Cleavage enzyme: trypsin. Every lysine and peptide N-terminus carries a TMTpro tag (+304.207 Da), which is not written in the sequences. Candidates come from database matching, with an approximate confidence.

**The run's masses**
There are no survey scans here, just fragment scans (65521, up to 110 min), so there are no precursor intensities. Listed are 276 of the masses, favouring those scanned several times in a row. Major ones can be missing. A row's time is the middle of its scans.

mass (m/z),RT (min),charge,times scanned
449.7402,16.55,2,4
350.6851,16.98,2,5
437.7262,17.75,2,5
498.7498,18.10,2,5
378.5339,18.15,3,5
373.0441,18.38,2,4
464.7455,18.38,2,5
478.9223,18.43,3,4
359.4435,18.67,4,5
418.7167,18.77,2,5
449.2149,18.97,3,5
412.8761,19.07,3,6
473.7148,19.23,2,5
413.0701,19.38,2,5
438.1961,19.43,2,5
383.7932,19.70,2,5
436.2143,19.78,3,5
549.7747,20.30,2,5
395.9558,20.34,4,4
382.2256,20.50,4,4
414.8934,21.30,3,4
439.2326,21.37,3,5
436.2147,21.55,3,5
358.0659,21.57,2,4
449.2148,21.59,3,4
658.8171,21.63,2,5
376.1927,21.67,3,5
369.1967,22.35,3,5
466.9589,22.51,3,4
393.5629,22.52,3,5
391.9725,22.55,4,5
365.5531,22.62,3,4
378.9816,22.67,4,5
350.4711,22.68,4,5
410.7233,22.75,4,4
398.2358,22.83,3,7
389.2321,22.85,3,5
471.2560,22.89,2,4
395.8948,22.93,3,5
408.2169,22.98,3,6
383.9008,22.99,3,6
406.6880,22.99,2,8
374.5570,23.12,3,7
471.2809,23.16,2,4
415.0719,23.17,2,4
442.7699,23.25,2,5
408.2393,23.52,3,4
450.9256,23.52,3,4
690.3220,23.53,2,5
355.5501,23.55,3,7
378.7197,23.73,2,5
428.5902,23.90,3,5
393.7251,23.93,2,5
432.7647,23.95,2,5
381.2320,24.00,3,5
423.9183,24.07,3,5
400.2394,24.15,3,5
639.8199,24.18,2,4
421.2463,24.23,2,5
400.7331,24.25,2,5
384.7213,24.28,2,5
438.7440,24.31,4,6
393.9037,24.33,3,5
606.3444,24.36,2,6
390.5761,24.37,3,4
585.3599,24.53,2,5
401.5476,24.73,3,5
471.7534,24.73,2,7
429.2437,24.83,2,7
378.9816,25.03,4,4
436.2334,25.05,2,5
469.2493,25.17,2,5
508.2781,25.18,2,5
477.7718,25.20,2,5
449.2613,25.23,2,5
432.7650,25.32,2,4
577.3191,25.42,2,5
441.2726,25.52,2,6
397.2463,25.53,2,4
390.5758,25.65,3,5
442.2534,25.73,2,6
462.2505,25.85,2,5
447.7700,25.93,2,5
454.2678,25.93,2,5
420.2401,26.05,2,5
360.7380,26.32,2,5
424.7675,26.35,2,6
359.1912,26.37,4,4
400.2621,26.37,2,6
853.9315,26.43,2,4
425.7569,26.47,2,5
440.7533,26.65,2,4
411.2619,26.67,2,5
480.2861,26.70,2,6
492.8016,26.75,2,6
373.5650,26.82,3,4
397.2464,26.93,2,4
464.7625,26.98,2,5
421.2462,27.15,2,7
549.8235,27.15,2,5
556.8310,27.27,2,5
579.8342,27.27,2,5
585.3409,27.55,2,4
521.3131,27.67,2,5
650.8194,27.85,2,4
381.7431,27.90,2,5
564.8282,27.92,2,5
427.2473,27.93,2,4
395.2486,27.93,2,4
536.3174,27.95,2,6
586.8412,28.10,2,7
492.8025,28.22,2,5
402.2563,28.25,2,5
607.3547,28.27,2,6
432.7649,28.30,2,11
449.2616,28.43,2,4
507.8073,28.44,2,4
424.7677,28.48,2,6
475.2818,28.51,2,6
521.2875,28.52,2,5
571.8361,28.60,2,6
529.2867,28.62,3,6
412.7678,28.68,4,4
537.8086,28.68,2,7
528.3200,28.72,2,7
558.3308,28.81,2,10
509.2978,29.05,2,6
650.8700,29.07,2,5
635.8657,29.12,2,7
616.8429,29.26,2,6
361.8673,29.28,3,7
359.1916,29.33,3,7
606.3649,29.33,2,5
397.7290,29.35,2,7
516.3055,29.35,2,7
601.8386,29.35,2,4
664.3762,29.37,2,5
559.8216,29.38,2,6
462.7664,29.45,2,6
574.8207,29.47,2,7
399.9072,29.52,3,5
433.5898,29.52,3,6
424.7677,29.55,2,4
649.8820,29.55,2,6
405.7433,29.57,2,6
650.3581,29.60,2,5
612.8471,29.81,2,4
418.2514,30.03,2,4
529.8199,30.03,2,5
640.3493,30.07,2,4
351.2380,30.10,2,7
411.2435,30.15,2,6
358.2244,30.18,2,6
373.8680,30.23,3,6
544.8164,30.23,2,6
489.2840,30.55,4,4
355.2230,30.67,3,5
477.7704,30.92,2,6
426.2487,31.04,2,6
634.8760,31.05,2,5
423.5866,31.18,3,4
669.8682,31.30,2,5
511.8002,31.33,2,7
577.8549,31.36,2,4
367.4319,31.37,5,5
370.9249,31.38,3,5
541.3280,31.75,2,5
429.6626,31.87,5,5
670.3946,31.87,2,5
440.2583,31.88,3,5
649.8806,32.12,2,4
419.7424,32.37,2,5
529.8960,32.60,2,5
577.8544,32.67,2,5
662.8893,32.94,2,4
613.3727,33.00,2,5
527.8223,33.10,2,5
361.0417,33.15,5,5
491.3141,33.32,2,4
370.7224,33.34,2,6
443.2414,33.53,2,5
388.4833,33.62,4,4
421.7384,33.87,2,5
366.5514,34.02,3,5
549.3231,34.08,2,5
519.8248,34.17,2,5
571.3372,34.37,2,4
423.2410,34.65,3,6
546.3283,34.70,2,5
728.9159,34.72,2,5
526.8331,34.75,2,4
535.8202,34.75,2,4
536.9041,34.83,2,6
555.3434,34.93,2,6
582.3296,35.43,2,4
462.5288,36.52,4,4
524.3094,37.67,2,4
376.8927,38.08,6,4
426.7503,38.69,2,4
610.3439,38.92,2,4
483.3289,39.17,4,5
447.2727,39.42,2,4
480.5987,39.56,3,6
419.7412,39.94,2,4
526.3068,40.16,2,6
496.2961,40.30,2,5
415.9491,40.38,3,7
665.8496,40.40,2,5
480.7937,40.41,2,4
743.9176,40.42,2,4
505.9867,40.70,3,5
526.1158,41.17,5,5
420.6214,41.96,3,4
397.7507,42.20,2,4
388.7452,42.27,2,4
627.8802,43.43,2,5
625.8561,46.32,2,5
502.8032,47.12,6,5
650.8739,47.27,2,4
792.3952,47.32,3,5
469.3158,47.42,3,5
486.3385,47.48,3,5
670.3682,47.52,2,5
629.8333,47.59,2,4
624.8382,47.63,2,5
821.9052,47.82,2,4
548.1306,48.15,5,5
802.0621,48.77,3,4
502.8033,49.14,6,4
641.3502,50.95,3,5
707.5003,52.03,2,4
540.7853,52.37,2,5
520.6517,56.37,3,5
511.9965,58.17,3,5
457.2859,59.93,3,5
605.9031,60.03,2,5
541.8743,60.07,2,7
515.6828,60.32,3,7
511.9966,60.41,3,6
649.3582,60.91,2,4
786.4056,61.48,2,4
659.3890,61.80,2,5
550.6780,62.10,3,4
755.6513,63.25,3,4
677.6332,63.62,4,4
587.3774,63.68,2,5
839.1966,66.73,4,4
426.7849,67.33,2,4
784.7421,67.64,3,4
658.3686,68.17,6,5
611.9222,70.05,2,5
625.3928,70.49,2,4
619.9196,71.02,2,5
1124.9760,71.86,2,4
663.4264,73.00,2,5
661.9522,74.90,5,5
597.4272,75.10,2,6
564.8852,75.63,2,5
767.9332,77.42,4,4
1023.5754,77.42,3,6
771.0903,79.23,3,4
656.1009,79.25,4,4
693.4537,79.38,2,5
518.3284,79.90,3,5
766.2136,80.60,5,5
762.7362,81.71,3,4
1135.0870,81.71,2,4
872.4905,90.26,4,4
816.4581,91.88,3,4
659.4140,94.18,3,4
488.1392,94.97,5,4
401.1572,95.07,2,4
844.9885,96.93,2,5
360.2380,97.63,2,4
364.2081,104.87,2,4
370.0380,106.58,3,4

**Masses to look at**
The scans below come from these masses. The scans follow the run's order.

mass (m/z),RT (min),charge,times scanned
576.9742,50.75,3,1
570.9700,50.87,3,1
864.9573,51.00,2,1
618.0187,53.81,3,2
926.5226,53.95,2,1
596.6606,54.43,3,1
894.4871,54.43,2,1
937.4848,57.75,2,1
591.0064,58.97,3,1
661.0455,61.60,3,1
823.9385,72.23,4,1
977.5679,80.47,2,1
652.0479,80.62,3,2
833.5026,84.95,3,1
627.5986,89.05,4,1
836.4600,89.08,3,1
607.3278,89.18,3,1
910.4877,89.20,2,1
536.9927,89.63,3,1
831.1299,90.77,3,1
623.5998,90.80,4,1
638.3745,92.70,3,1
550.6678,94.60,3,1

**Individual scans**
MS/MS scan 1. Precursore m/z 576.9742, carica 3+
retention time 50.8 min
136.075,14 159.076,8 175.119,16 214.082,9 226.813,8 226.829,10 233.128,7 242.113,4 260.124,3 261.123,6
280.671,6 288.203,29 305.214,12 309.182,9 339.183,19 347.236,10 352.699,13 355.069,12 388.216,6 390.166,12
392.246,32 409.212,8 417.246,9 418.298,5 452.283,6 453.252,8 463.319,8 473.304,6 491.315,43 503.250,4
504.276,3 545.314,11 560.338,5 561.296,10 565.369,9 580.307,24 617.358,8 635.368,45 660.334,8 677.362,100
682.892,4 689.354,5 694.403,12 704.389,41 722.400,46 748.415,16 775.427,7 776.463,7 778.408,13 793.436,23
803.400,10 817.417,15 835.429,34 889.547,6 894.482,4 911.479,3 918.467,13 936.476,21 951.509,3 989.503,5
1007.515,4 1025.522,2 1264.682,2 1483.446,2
Top candidate: SVSGSATGTPYELR
Certainty: 99%
Peak annotations: y5 at 677.362, b5 at 722.400, b4 at 635.368, b2 at 491.315, b5-H2O at 704.389, y7 at 835.429, b1 at 392.246, y2 at 288.203, y4 at 580.307, b6 at 793.436, y8 at 936.476, y5++ at 339.183, y1 at 175.119, y7-H2O at 817.417, Y immonium at 136.075, y8-H2O at 918.467, y6 at 778.408, cleaved tag at 305.214, a5 at 694.403, int PYE at 390.166, y3 at 417.246, y5-NH3 at 660.334, y7-H2O++ at 409.212, a2 at 463.319, int SA at 159.076, b4-H2O at 617.358, int PY-CO at 233.128, b6-H2O at 775.427, int PY at 261.123, b2-H2O at 473.304, b3-H2O at 560.338, y9-H2O at 989.503, b7 at 894.482, int PYEL at 503.250, int SAT-H2O at 242.113, y9 at 1007.515, int SAT at 260.124, b8 at 951.509

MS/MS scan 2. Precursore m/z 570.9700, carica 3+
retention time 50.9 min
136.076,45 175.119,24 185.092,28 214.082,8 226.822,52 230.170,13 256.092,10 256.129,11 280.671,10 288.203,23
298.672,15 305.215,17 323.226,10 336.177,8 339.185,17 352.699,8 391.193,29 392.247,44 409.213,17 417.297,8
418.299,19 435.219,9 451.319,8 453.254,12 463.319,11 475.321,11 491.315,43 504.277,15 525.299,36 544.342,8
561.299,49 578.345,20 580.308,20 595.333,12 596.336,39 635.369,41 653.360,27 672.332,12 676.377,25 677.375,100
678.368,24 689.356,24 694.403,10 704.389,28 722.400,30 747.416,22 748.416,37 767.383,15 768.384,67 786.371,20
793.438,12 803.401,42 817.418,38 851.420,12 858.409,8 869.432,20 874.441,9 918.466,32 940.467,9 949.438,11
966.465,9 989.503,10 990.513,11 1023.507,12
Relative to scan 1, this peptide measures about 18.01 Da lighter. The peaks in common include scan 1's b2, b4, b5, b6, y1, y2, y4 and y5++. Moved by the same mass: that scan's y7 to 817.418, y8 to 918.466, y9 to 989.503.
Top candidate: SVSGSATGT[-18.0106]PYELR
Certainty: 85%
Peak annotations: Y immonium at 136.076, b1 at 392.247, b2 at 491.315, b4 at 635.369, y7 at 817.418, y8 at 918.466, b5 at 722.400, b5-H2O at 704.389, y1 at 175.119, y2 at 288.203, b3 at 578.345, y4 at 580.308, cleaved tag at 305.215, y5++ at 339.185, y7++ at 409.213, b6 at 793.438, a2 at 463.319, y9 isotope at 990.513, y9 at 989.503, a5 at 694.403

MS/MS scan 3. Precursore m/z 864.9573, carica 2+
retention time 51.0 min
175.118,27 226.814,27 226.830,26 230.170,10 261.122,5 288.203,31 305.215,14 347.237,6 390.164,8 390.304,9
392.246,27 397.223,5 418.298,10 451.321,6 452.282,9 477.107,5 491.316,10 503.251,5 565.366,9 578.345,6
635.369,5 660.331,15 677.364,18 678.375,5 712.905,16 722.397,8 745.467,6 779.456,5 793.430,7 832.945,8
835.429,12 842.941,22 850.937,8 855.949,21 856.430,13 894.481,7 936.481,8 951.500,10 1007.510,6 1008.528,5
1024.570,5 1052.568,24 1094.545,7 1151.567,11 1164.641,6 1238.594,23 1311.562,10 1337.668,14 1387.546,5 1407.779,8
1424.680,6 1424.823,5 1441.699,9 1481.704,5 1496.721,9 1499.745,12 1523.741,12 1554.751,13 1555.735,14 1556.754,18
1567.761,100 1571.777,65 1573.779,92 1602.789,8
The same neutral mass as scan 1, in a different charge state and at about the same time. The peaks in common include that scan's b7, b8, y1, y2, y5, y7, y8 and y9.
Top candidate: SVSGSATGTPYELR
Certainty: 99%
Peak annotations: y2 at 288.203, b1 at 392.246, y1 at 175.118, b9 at 1052.568, y12 at 1238.594, parent-H2O++ at 855.949, y5 at 677.364, y5-NH3 at 660.331, cleaved tag at 305.215, y13 at 1337.668, parent-NH3++ at 856.430, y7 at 835.429, y11 at 1151.567, b2 at 491.316, b8 at 951.500, b12 at 1441.699, y8 at 936.481, b5 at 722.397, int PYE at 390.164, y10 at 1094.545, b7 at 894.481, b6 at 793.430, b3 at 578.345, y9 at 1007.510, b4 at 635.369, int PYEL at 503.251

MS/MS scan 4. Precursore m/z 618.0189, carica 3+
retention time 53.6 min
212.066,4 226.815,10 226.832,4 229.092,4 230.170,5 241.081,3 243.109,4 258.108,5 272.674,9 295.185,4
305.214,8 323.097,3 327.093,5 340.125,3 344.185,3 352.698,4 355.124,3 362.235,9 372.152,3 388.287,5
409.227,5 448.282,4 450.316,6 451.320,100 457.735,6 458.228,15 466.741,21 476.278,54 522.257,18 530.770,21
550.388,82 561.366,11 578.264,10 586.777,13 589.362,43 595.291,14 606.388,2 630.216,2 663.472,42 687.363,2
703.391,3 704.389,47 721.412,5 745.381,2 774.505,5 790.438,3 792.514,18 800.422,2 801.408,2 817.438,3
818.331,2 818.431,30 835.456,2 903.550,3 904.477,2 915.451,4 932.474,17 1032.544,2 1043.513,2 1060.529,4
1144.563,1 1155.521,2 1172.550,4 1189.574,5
Top candidate: GNLDNNQELVK
Certainty: 99%
Peak annotations: y1 at 451.320, y2 at 550.388, b2 at 476.278, b4 at 704.389, b3 at 589.362, y3 at 663.472, b5 at 818.431, y4 at 792.514, b6 at 932.474, a3 at 561.366, b1 at 362.235, cleaved tag at 305.214, int QE at 258.108, y4-H2O at 774.505, b8 at 1189.574, b8-NH3 at 1172.550, a2 at 448.282, int NQ at 243.109, b7 at 1060.529, int NN at 229.092, b6-NH3 at 915.451, a5 at 790.438, int NQE at 372.152, y5-NH3 at 903.550, b5-H2O at 800.422, a6 at 904.477, b5-NH3 at 801.408, b4-NH3 at 687.363, b7-NH3 at 1043.513, a7 at 1032.544

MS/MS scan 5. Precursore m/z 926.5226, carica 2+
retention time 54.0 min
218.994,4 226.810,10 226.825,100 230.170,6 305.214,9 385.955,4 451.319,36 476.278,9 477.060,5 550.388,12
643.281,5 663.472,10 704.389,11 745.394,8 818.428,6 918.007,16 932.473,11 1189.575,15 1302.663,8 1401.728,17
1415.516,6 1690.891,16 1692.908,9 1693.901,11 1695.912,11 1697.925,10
Same neutral mass as scan 4, in a different charge state and at about the same time. Recurring here: scan 4's b2, b4, b5, b6, b8, y1, y2 and y3.
Top candidate: GNLDNNQELVK
Certainty: 99%
Peak annotations: y1 at 451.319, b10 at 1401.728, parent-NH3++ at 918.007, b8 at 1189.575, y2 at 550.388, b6 at 932.473, b4 at 704.389, y3 at 663.472, b2 at 476.278, cleaved tag at 305.214, b9 at 1302.663, b5 at 818.428

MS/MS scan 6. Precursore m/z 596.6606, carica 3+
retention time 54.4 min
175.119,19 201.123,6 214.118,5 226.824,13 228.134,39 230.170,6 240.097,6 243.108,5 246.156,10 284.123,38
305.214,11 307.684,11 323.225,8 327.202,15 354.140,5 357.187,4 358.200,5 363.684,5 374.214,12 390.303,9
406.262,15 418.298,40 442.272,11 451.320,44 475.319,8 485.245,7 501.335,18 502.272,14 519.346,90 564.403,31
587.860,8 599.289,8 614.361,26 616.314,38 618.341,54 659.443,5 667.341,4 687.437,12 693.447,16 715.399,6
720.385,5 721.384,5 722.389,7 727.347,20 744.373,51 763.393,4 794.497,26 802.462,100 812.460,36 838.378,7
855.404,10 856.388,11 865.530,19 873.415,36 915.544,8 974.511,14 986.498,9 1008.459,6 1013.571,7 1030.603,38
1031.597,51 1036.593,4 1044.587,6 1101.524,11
Top candidate: ITPADLEQNQQAR
Certainty: 90%
Peak annotations: b5 at 802.462, b2 at 519.346, y6 at 744.373, b1 at 418.298, int PAD at 284.123, y5 at 616.314, y7 at 873.415, y6-NH3 at 727.347, y1 at 175.119, b2-H2O at 501.335, y4 at 502.272, y3 at 374.214, b4 at 687.437, y9 at 1101.524, cleaved tag at 305.214, y7-NH3 at 856.388, y7-H2O at 855.404, y2 at 246.156, y8 at 986.498, a1 at 390.303, y5-NH3 at 599.289, b6 at 915.544, y4-NH3 at 485.245, b7 at 1044.587, int QN at 243.108, a4 at 659.443, y3-NH3 at 357.187

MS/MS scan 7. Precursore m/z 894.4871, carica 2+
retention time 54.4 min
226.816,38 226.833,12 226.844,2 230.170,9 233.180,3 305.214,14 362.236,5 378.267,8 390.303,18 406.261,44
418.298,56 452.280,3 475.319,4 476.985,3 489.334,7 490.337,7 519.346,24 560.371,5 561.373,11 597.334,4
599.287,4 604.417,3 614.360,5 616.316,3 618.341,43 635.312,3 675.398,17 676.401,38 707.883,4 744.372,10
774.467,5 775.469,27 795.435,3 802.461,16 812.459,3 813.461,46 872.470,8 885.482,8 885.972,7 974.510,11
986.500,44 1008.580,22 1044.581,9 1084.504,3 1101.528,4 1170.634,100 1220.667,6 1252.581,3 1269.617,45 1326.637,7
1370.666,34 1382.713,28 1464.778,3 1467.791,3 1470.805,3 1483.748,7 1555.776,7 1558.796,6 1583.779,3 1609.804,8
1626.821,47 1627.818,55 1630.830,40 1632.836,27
Same neutral mass as scan 6, in a different charge state and at about the same time. Recurring here: that scan's b1, b2, b5, b7, y5, y6, y8 and y9.
Top candidate: ITPADLEQNQQAR
Certainty: 90%
Peak annotations: b1 at 418.298, y11 at 1269.617, y8 at 986.500, y12 at 1370.666, b2 at 519.346, a1 at 390.303, b5 at 802.461, cleaved tag at 305.214, y6 at 744.372, b7 at 1044.581, parent-H2O++ at 885.482, parent-NH3++ at 885.972, a5 at 774.467, y9 at 1101.528, y5-NH3 at 599.287, y5 at 616.316, y11++ at 635.312, y11-NH3 at 1252.581, y9-NH3 at 1084.504

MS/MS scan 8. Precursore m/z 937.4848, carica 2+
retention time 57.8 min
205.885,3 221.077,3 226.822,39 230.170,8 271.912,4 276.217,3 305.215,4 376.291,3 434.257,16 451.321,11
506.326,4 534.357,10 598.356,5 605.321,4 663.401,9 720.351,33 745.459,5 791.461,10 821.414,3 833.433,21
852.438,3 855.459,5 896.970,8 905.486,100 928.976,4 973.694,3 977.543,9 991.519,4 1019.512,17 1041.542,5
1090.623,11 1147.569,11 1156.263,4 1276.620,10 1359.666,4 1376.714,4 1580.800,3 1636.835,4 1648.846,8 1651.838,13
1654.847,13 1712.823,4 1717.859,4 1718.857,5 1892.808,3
Top candidate: EGNDLWQEM[+15.9949]K
Certainty: 99%
Peak annotations: parent-CH4SO++ at 905.486, b4 at 720.351, b5 at 833.433, b6 at 1019.512, b1 at 434.257, y1 at 451.321, y6-CH4SO at 1090.623, b7 at 1147.569, b8 at 1276.620, y2-CH4SO at 534.357, y4-CH4SO at 791.461, y3-CH4SO at 663.401, y5-CH4SO at 977.543, y2 at 598.356, y4 at 855.459, y5 at 1041.542, b3 at 605.321, a6 at 991.519, parent-NH3++ at 928.976, y9-CH4SO at 1376.714, cleaved tag at 305.215

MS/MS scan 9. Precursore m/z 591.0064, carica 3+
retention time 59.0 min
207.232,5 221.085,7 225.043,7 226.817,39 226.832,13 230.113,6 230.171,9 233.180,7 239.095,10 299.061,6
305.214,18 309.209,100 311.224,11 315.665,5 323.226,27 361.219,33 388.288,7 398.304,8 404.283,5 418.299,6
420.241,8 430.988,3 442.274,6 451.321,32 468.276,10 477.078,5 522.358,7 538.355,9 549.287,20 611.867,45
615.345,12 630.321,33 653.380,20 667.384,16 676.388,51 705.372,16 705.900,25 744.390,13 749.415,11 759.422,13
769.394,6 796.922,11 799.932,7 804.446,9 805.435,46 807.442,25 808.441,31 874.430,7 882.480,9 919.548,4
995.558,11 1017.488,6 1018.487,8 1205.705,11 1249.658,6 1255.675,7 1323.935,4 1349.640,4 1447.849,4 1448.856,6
Top candidate: DEPILLRPGDSVR
Certainty: 99%
Peak annotations: y12++ at 676.388, y11++ at 611.867, y6 at 630.321, y3 at 361.219, b10++ at 705.900, b2 at 549.287, cleaved tag at 305.214, y12-H2O++ at 667.384, b4 at 759.422, b11++ at 749.415, y11-NH3 at 1205.705, y9-NH3 at 995.558, y8-NH3 at 882.480, b1 at 420.241, y7-NH3 at 769.394, y4-NH3++ at 230.113, y6++ at 315.665

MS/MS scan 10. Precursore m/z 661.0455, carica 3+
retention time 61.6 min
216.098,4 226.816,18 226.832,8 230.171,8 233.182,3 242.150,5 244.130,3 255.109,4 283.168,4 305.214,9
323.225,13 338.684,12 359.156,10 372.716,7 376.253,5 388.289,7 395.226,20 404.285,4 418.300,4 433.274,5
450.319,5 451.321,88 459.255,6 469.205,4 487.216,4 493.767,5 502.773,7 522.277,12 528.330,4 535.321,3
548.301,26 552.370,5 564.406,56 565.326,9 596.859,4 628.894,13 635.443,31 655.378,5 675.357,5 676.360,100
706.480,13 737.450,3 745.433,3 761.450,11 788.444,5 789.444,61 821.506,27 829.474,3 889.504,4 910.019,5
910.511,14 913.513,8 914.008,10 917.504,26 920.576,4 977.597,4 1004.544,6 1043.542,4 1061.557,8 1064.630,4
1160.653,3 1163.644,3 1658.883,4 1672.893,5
Top candidate: AGDQIQSGVDAAIK
Certainty: 99%
Peak annotations: b4 at 676.360, y1 at 451.321, b5 at 789.444, y2 at 564.406, y3 at 635.443, y5 at 821.506, b3 at 548.301, b6 at 917.504, y4 at 706.480, a5 at 761.450, int SGVD at 359.156, cleaved tag at 305.214, b8 at 1061.557, b7 at 1004.544, b1 at 376.253, int QI at 242.150, b2 at 433.274, y8 at 1064.630, b8-H2O at 1043.542, y6 at 920.576, a6 at 889.504, y7 at 977.597, int QS at 216.098, int SGV at 244.130

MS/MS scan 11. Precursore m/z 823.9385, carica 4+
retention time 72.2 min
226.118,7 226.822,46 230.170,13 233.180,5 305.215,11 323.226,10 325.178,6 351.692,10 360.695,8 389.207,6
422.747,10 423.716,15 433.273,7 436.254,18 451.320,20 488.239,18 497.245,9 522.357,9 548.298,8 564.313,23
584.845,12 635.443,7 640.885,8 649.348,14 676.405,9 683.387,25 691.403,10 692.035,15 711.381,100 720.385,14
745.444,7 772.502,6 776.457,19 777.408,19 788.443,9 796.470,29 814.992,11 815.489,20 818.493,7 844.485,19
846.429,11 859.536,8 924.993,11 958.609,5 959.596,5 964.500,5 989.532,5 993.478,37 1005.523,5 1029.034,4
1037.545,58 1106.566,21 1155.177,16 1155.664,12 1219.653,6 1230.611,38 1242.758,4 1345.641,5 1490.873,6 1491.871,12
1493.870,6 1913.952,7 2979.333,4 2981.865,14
Top candidate: QDTAGSELLPQAKDPETTAQWIER
Certainty: 90%
Peak annotations: y15++ at 1037.545, y10 at 1230.611, b7 at 993.478, b8 at 1106.566, b5 at 777.408, int PQAKD at 844.485, y15+++ at 692.035, b4 at 720.385, b3 at 649.348, cleaved tag at 305.215, y13++ at 924.993, b6-H2O at 846.429, b2 at 548.298, b1 at 433.273, b9 at 1219.653, y11 at 1345.641, y15-NH3++ at 1029.034

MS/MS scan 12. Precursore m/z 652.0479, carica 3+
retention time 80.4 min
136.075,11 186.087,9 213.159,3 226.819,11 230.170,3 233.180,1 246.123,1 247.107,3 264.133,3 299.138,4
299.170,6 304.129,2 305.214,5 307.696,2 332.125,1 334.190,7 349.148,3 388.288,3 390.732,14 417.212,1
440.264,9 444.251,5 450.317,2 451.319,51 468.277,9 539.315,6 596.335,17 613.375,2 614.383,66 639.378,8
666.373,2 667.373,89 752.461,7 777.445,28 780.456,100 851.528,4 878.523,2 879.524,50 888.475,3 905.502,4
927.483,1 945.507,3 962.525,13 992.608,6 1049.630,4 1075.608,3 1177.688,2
Top candidate: YAGALVLGQYYK
Certainty: 99%
Peak annotations: b5 at 780.456, b4 at 667.373, y2 at 614.383, y1 at 451.319, b6 at 879.524, y3 at 777.445, b3 at 596.335, y5 at 962.525, Y immonium at 136.075, b1 at 468.277, int GQ at 186.087, a4 at 639.378, a5 at 752.461, int LGQ at 299.170, b2 at 539.315, b7 at 992.608, cleaved tag at 305.214, y4 at 905.502, b8 at 1049.630, a6 at 851.528, y6 at 1075.608, y4-NH3 at 888.475, int LV at 213.159, int GQY at 349.148, y5-NH3 at 945.507, y2++ at 307.696, b9 at 1177.688

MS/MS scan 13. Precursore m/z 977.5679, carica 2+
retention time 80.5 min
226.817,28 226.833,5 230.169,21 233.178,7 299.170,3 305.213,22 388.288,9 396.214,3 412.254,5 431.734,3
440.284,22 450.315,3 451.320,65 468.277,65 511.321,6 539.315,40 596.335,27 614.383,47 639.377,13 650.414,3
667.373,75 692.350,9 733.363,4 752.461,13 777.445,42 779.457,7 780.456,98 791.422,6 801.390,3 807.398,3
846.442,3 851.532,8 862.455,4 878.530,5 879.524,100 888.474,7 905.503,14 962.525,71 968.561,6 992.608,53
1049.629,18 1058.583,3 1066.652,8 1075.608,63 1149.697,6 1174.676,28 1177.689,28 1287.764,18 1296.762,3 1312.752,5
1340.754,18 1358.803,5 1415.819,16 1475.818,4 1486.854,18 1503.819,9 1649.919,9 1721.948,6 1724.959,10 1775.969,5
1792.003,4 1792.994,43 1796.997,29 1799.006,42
The same neutral mass as scan 12, in a different charge state and at about the same time. Recurring here: that scan's b8, b9, y1, y2, y3, y4, y5 and y6.
Top candidate: YAGALVLGQYYK
Certainty: 99%
Peak annotations: b6 at 879.524, b5 at 780.456, b4 at 667.373, y5 at 962.525, b1 at 468.277, y1 at 451.320, y6 at 1075.608, b7 at 992.608, y2 at 614.383, y3 at 777.445, b2 at 539.315, y7 at 1174.676, b9 at 1177.689, b3 at 596.335, cleaved tag at 305.213, a1 at 440.284, b8 at 1049.629, y8 at 1287.764, b10 at 1340.754, y11 at 1486.854, y10 at 1415.819, y4 at 905.503, a4 at 639.377, a5 at 752.461, b11 at 1503.819, a6 at 851.532, y4-NH3 at 888.474, a2 at 511.321, parent-H2O++ at 968.561, a9 at 1149.697, a10 at 1312.752, y9 at 1358.803, a11 at 1475.818, int LGQ at 299.170, y6-NH3 at 1058.583

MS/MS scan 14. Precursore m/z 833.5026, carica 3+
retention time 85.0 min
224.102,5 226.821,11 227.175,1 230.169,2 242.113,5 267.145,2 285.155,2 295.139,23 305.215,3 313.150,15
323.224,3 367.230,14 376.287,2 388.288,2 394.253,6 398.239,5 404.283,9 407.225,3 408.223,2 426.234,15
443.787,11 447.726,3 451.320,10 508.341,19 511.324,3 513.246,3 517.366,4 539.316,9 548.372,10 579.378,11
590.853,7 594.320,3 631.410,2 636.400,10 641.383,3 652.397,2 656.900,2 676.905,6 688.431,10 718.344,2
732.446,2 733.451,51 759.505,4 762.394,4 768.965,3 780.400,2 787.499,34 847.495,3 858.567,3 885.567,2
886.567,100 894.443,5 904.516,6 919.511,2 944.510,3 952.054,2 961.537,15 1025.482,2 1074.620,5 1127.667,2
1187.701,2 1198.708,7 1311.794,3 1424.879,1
Top candidate: VLGGGVVPGSAILIGGNPGAGK
Certainty: 99%
Peak annotations: b7 at 886.567, y5 at 733.451, b6 at 787.499, y2 at 508.341, y8 at 961.537, int PGSA at 313.150, int PGSAI at 426.234, y5++ at 367.230, y3 at 579.378, y4 at 636.400, y1 at 451.320, b5 at 688.431, b1 at 404.283, int PGSAIL at 539.316, b11 at 1198.708, y7 at 904.516, int PGS at 242.113, y9 at 1074.620, int PGS-H2O at 224.102, a6 at 759.505, b2 at 517.366, cleaved tag at 305.215, b12 at 1311.794, y6 at 847.495, y8-NH3 at 944.510, a7 at 858.567, y10 at 1187.701, int LGGG at 285.155, a1 at 376.287, b10 at 1127.667, b4 at 631.410, int IL at 227.175, b13 at 1424.879

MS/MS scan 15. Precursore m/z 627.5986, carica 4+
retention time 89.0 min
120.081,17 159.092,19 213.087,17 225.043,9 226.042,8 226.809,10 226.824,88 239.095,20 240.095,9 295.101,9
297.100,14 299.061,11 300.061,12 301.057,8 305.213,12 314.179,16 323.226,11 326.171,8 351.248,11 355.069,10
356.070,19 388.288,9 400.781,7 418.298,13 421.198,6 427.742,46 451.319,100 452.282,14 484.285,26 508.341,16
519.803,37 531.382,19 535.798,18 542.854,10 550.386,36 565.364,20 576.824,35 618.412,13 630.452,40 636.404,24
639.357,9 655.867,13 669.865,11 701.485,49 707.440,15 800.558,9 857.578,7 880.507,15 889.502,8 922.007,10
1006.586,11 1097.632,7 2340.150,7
Top candidate: AHNLNLANWVPDLFM[+15.9949]K
Certainty: 99%
Peak annotations: y1 at 451.319, b5++ at 427.742, b7++ at 519.803, b8++ at 576.824, b6++ at 484.285, W immonium at 159.092, y6++ at 535.798, F immonium at 120.081, b3++ at 314.179, cleaved tag at 305.213, b9++ at 669.865, y6-CH4SO at 1006.586, int PDL at 326.171
Another precursor seems to contribute: ILVAVGNISGIASVDDQVK, charge 4, m/z 627.37; its peaks: b2 at 531.382, y2 at 550.386, b3 at 630.452, b4 at 701.485, b5 at 800.558, b6 at 857.578

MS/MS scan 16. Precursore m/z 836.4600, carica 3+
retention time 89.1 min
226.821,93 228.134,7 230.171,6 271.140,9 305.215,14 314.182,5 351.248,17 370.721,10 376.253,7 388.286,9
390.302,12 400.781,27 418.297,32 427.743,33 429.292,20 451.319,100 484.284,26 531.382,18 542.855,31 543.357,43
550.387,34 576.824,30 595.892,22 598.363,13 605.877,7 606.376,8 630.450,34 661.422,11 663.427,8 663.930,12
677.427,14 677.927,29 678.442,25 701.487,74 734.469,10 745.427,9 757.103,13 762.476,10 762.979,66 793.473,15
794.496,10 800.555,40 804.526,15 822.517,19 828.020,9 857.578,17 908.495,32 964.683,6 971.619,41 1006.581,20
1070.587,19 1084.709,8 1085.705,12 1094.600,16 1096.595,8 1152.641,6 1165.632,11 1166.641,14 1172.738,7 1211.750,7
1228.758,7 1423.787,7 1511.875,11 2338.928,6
Same neutral mass as scan 15, at another charge and at about the same time. The peaks in common include that scan's b3++, b5++, b6++, b8++ and y1.
Top candidate: AHNLNLANWVPDLFM[+15.9949]K
Certainty: 99%
Peak annotations: y1 at 451.319, b5++ at 427.743, b8++ at 576.824, b6++ at 484.284, y6-CH4SO at 1006.581, y6 at 1070.587, cleaved tag at 305.215, b4++ at 370.721, y3 at 745.427, b1 at 376.253, b8 at 1152.641, b3++ at 314.182
Another precursor seems to contribute: ILVAVGNISGIASVDDQVK, charge 3, m/z 836.16; its peaks: b2 at 531.382, y2 at 550.387, b3 at 630.450, y3 at 678.442, b4 at 701.487, y4 at 793.473, b5 at 800.555, b6 at 857.578, y5 at 908.495, b7 at 971.619, b8 at 1084.709, y7 at 1094.600, y8 at 1165.632, b10 at 1228.758

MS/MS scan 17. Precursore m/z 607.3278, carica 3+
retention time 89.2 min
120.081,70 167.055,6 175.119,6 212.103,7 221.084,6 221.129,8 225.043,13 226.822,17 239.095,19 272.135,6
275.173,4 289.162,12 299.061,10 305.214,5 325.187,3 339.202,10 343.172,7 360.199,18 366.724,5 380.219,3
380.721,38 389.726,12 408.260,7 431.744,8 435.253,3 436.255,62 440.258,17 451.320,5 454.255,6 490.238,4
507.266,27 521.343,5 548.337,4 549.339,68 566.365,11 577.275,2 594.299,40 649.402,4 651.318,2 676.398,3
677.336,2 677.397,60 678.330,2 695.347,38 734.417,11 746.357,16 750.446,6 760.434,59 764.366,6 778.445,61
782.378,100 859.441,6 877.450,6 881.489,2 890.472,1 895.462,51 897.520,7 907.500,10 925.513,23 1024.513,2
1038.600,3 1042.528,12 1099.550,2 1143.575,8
Top candidate: MLQTFLSTSFAGGR
Certainty: 85%
Close rivals: MIQTFLSTSFAGGR - 15%
Leucine and isoleucine cannot be told apart here.
Peak annotations (best match): y8 at 782.378, F immonium at 120.081, b2 at 549.339, b1 at 436.255, b4 at 778.445, b3 at 677.397, b4-H2O at 760.434, y9 at 895.462, y6 at 594.299, y7 at 695.347, y5 at 507.266, b5 at 925.513, y4 at 360.199, y10 at 1042.528, y3 at 289.162, b5-H2O at 907.500, y11 at 1143.575, y4-NH3 at 343.172, a1 at 408.260, a5 at 897.520, y8-H2O at 764.366, y9-H2O at 877.450, y1 at 175.119, y3-NH3 at 272.135, a4 at 750.446, a2 at 521.343, cleaved tag at 305.214, a3 at 649.402, y5-NH3 at 490.238, b6 at 1038.600, y6-NH3 at 577.275, y7-H2O at 677.336, y10-H2O at 1024.513

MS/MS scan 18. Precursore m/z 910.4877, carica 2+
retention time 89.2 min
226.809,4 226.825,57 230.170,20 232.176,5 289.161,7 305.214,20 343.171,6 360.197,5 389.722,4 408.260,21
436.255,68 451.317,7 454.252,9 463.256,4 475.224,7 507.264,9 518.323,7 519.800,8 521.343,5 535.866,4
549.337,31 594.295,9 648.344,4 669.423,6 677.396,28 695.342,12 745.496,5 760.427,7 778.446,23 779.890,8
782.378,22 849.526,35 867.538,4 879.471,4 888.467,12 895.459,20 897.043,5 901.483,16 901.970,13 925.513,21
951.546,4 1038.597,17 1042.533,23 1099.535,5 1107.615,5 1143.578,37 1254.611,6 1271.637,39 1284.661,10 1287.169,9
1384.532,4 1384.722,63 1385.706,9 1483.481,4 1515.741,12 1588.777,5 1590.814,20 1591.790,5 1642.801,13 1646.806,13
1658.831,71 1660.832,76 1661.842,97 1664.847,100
Same neutral mass as scan 17, in a different charge state and at about the same time. Shared peaks include scan 17's y4, y5, y6, y7, y8, y9, y10 and y11.
Top candidate: MLQTFLSTSFAGGR
Certainty: 85%
Close rivals: MIQTFLSTSFAGGR - 15%
Leucine and isoleucine cannot be told apart here.
Peak annotations (best match): b1 at 436.255, y13 at 1384.722, y12 at 1271.637, y11 at 1143.578, b2 at 549.337, b3 at 677.396, y10 at 1042.533, b4 at 778.446, y8 at 782.378, a1 at 408.260, b5 at 925.513, cleaved tag at 305.214, y9 at 895.459, b6 at 1038.597, parent-H2O++ at 901.483, parent-NH3++ at 901.970, y7 at 695.342, y5 at 507.264, y6 at 594.295, b4-H2O at 760.427, y3 at 289.161, y12-NH3 at 1254.611, y4-NH3 at 343.171, y4 at 360.197, a2 at 521.343, b7-H2O at 1107.615

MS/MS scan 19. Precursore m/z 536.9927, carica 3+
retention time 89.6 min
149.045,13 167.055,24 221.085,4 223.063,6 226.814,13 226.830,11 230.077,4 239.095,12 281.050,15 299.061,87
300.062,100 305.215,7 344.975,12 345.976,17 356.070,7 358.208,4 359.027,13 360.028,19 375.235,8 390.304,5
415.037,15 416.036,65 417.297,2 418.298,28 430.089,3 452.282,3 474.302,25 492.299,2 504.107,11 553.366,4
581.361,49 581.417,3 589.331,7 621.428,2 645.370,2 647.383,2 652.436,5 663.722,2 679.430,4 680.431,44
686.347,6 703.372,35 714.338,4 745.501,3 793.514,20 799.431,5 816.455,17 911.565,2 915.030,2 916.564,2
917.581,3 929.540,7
Top candidate: LYVLINDVSLR
Certainty: 99%
Peak annotations: b2 at 581.361, b3 at 680.431, y6 at 703.372, b1 at 418.298, y4 at 474.302, b4 at 793.514, y7 at 816.455, y3 at 375.235, y8 at 929.540, y5 at 589.331, cleaved tag at 305.215, y6-NH3 at 686.347, y7-NH3 at 799.431, a3 at 652.436, a1 at 390.304, a2 at 553.366, y3-NH3 at 358.208

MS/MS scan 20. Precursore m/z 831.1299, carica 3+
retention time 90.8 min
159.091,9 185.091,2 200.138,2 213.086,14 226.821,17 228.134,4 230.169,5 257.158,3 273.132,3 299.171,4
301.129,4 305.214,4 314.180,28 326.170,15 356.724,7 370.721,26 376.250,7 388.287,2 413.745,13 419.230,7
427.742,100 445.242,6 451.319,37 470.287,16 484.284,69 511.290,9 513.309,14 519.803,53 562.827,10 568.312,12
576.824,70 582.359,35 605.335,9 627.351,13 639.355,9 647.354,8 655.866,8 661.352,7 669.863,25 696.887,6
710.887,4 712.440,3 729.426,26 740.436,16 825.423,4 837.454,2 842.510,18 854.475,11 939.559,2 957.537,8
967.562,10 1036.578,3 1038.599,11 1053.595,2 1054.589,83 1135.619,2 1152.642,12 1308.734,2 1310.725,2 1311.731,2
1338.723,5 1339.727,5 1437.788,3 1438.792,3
Against scan 16, this peptide measures about 15.99 Da lighter. Shared peaks include scan 16's b1, b3++, b4++, b5++, b6++, b8, b8++ and y1. Moved by the same mass: scan 16's y3 to 729.426, y6 to 1054.589.
Top candidate: AHNLNLANWVPDLFMK
Certainty: 99%
Peak annotations: b5++ at 427.742, y6 at 1054.589, b8++ at 576.824, b6++ at 484.284, b7++ at 519.803, y1 at 451.319, y2 at 582.359, b3++ at 314.180, b4++ at 370.721, y3 at 729.426, b9++ at 669.863, y4 at 842.510, b4 at 740.436, int PDL at 326.170, int PD at 213.086, b2 at 513.309, b3 at 627.351, b8 at 1152.642, b8-NH3++ at 568.312, b7 at 1038.599, b5 at 854.475, b6 at 967.562, b7-NH3++ at 511.290, W immonium at 159.091, y5 at 957.537, b5-NH3++ at 419.230, b1 at 376.250, b9-NH3++ at 661.352, y8 at 1339.727, b9 at 1338.723, int NW at 301.129, cleaved tag at 305.214, int NL at 228.134, int NLA at 299.171, b10-NH3++ at 710.887, int NW-CO at 273.132, y6-H2O at 1036.578, b2++ at 257.158, a4 at 712.440, b10 isotope at 1438.792, b10 at 1437.788, int PD-CO at 185.091, b8-NH3 at 1135.619, a9 isotope at 1311.731, a9 at 1310.725, int NL-CO at 200.138, b5-NH3 at 837.454

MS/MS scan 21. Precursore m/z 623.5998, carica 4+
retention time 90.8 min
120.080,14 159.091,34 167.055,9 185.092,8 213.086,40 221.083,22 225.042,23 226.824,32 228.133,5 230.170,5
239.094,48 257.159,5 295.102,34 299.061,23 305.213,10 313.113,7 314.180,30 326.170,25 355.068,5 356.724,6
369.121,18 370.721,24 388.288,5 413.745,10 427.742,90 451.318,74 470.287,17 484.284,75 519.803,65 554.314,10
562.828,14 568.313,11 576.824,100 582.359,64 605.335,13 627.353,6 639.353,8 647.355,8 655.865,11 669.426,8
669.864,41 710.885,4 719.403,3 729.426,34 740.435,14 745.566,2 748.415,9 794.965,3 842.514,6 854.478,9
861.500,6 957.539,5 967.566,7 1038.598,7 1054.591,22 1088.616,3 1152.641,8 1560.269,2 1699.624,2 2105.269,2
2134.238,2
Same neutral mass as scan 20, in a different charge state and at about the same time. Recurring here: scan 20's b8++, b9++, y1, y2, y3, y4, y5 and y6.
Top candidate: AHNLNLANWVPDLFMK
Certainty: 99%
Peak annotations: b8++ at 576.824, b5++ at 427.742, b6++ at 484.284, y1 at 451.318, b7++ at 519.803, y2 at 582.359, b9++ at 669.864, int PD at 213.086, y3 at 729.426, W immonium at 159.091, b3++ at 314.180, int PDL at 326.170, b4++ at 370.721, y6 at 1054.591, F immonium at 120.080, b4 at 740.435, b8-NH3++ at 568.313, cleaved tag at 305.213, b5 at 854.478, int PD-CO at 185.092, b8 at 1152.641, b7 at 1038.598, b6 at 967.566, b3 at 627.353, y4 at 842.514, b2++ at 257.159, y5 at 957.539, int NL at 228.133, b10-NH3++ at 710.885, b10++ at 719.403

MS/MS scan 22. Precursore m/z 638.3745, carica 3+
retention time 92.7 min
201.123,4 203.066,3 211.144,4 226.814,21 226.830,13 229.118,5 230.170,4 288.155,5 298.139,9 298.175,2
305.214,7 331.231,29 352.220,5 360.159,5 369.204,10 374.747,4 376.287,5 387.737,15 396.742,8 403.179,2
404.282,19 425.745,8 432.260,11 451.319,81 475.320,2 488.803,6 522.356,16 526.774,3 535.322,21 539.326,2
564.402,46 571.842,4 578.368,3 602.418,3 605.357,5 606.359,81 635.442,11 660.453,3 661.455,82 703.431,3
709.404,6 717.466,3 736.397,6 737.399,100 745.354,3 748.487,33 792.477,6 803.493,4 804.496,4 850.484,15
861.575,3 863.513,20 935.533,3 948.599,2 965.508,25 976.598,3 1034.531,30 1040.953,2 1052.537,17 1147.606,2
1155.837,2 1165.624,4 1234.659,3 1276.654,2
Top candidate: VMAMLDSLSPLK
Certainty: 99%
Peak annotations: b4 at 737.399, y3 at 661.455, b3 at 606.359, y1 at 451.319, y2 at 564.402, y4 at 748.487, b7-H2O at 1034.531, y3++ at 331.231, b6 at 965.508, b2 at 535.322, b1 at 404.282, b7 at 1052.537, b5 at 850.484, cleaved tag at 305.214, a4 at 709.404, int LD at 229.118, int MLD at 360.159, a1 at 376.287, int SLS at 288.155, int SL at 201.123, int PL at 211.144, y4++ at 374.747, b8 at 1165.624, y5 at 861.575, a3 at 578.368, int DS at 203.066, int LSP at 298.175, int DSLS at 403.179, b8-H2O at 1147.606, y6 at 948.599
Another precursor seems to contribute: TTLTAAITTVLAK, charge 3, m/z 638.07; its peaks: y2 at 522.356, y3 at 635.442, b5 at 792.477, b6 at 863.513, b7 at 976.598

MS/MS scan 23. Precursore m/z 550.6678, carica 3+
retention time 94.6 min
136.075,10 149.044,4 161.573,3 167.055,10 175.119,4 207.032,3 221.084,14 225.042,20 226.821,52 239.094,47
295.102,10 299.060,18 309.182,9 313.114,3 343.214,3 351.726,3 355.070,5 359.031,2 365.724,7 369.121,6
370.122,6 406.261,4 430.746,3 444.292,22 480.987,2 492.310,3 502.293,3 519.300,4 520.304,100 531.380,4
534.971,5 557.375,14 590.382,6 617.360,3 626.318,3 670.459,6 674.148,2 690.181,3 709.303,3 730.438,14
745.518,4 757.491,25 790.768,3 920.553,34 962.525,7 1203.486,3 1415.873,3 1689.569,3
Top candidate: TNPLYSLLGVLR
Certainty: 99%
Peak annotations: b2 at 520.304, y8 at 920.553, y7 at 757.491, y4 at 444.292, y5 at 557.375, b4 at 730.438, Y immonium at 136.075, b6-H2O at 962.525, y6 at 670.459, y1 at 175.119, b1 at 406.261, a2 at 492.310, b2-H2O at 502.293, b3 at 617.360

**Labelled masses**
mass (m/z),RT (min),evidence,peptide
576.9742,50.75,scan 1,SVSGSATGTPYELR
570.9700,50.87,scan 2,SVSGSATGT[-18.0106]PYELR
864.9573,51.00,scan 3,SVSGSATGTPYELR
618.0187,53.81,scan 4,GNLDNNQELVK
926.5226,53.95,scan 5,GNLDNNQELVK
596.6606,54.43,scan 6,ITPADLEQNQQAR
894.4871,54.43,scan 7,ITPADLEQNQQAR
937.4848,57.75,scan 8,EGNDLWQEM[+15.9949]K
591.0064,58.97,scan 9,DEPILLRPGDSVR
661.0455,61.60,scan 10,AGDQIQSGVDAAIK
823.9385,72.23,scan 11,QDTAGSELLPQAKDPETTAQWIER
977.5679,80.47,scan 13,YAGALVLGQYYK
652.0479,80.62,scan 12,YAGALVLGQYYK
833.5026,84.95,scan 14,VLGGGVVPGSAILIGGNPGAGK
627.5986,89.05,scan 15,AHNLNLANWVPDLFM[+15.9949]K
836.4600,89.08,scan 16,AHNLNLANWVPDLFM[+15.9949]K
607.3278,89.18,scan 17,MLQTFLSTSFAGGR
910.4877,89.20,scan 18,MLQTFLSTSFAGGR
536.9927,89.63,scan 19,LYVLINDVSLR
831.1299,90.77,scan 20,AHNLNLANWVPDLFMK
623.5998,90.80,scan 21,AHNLNLANWVPDLFMK
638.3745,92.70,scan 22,VMAMLDSLSPLK
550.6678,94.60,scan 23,TNPLYSLLGVLR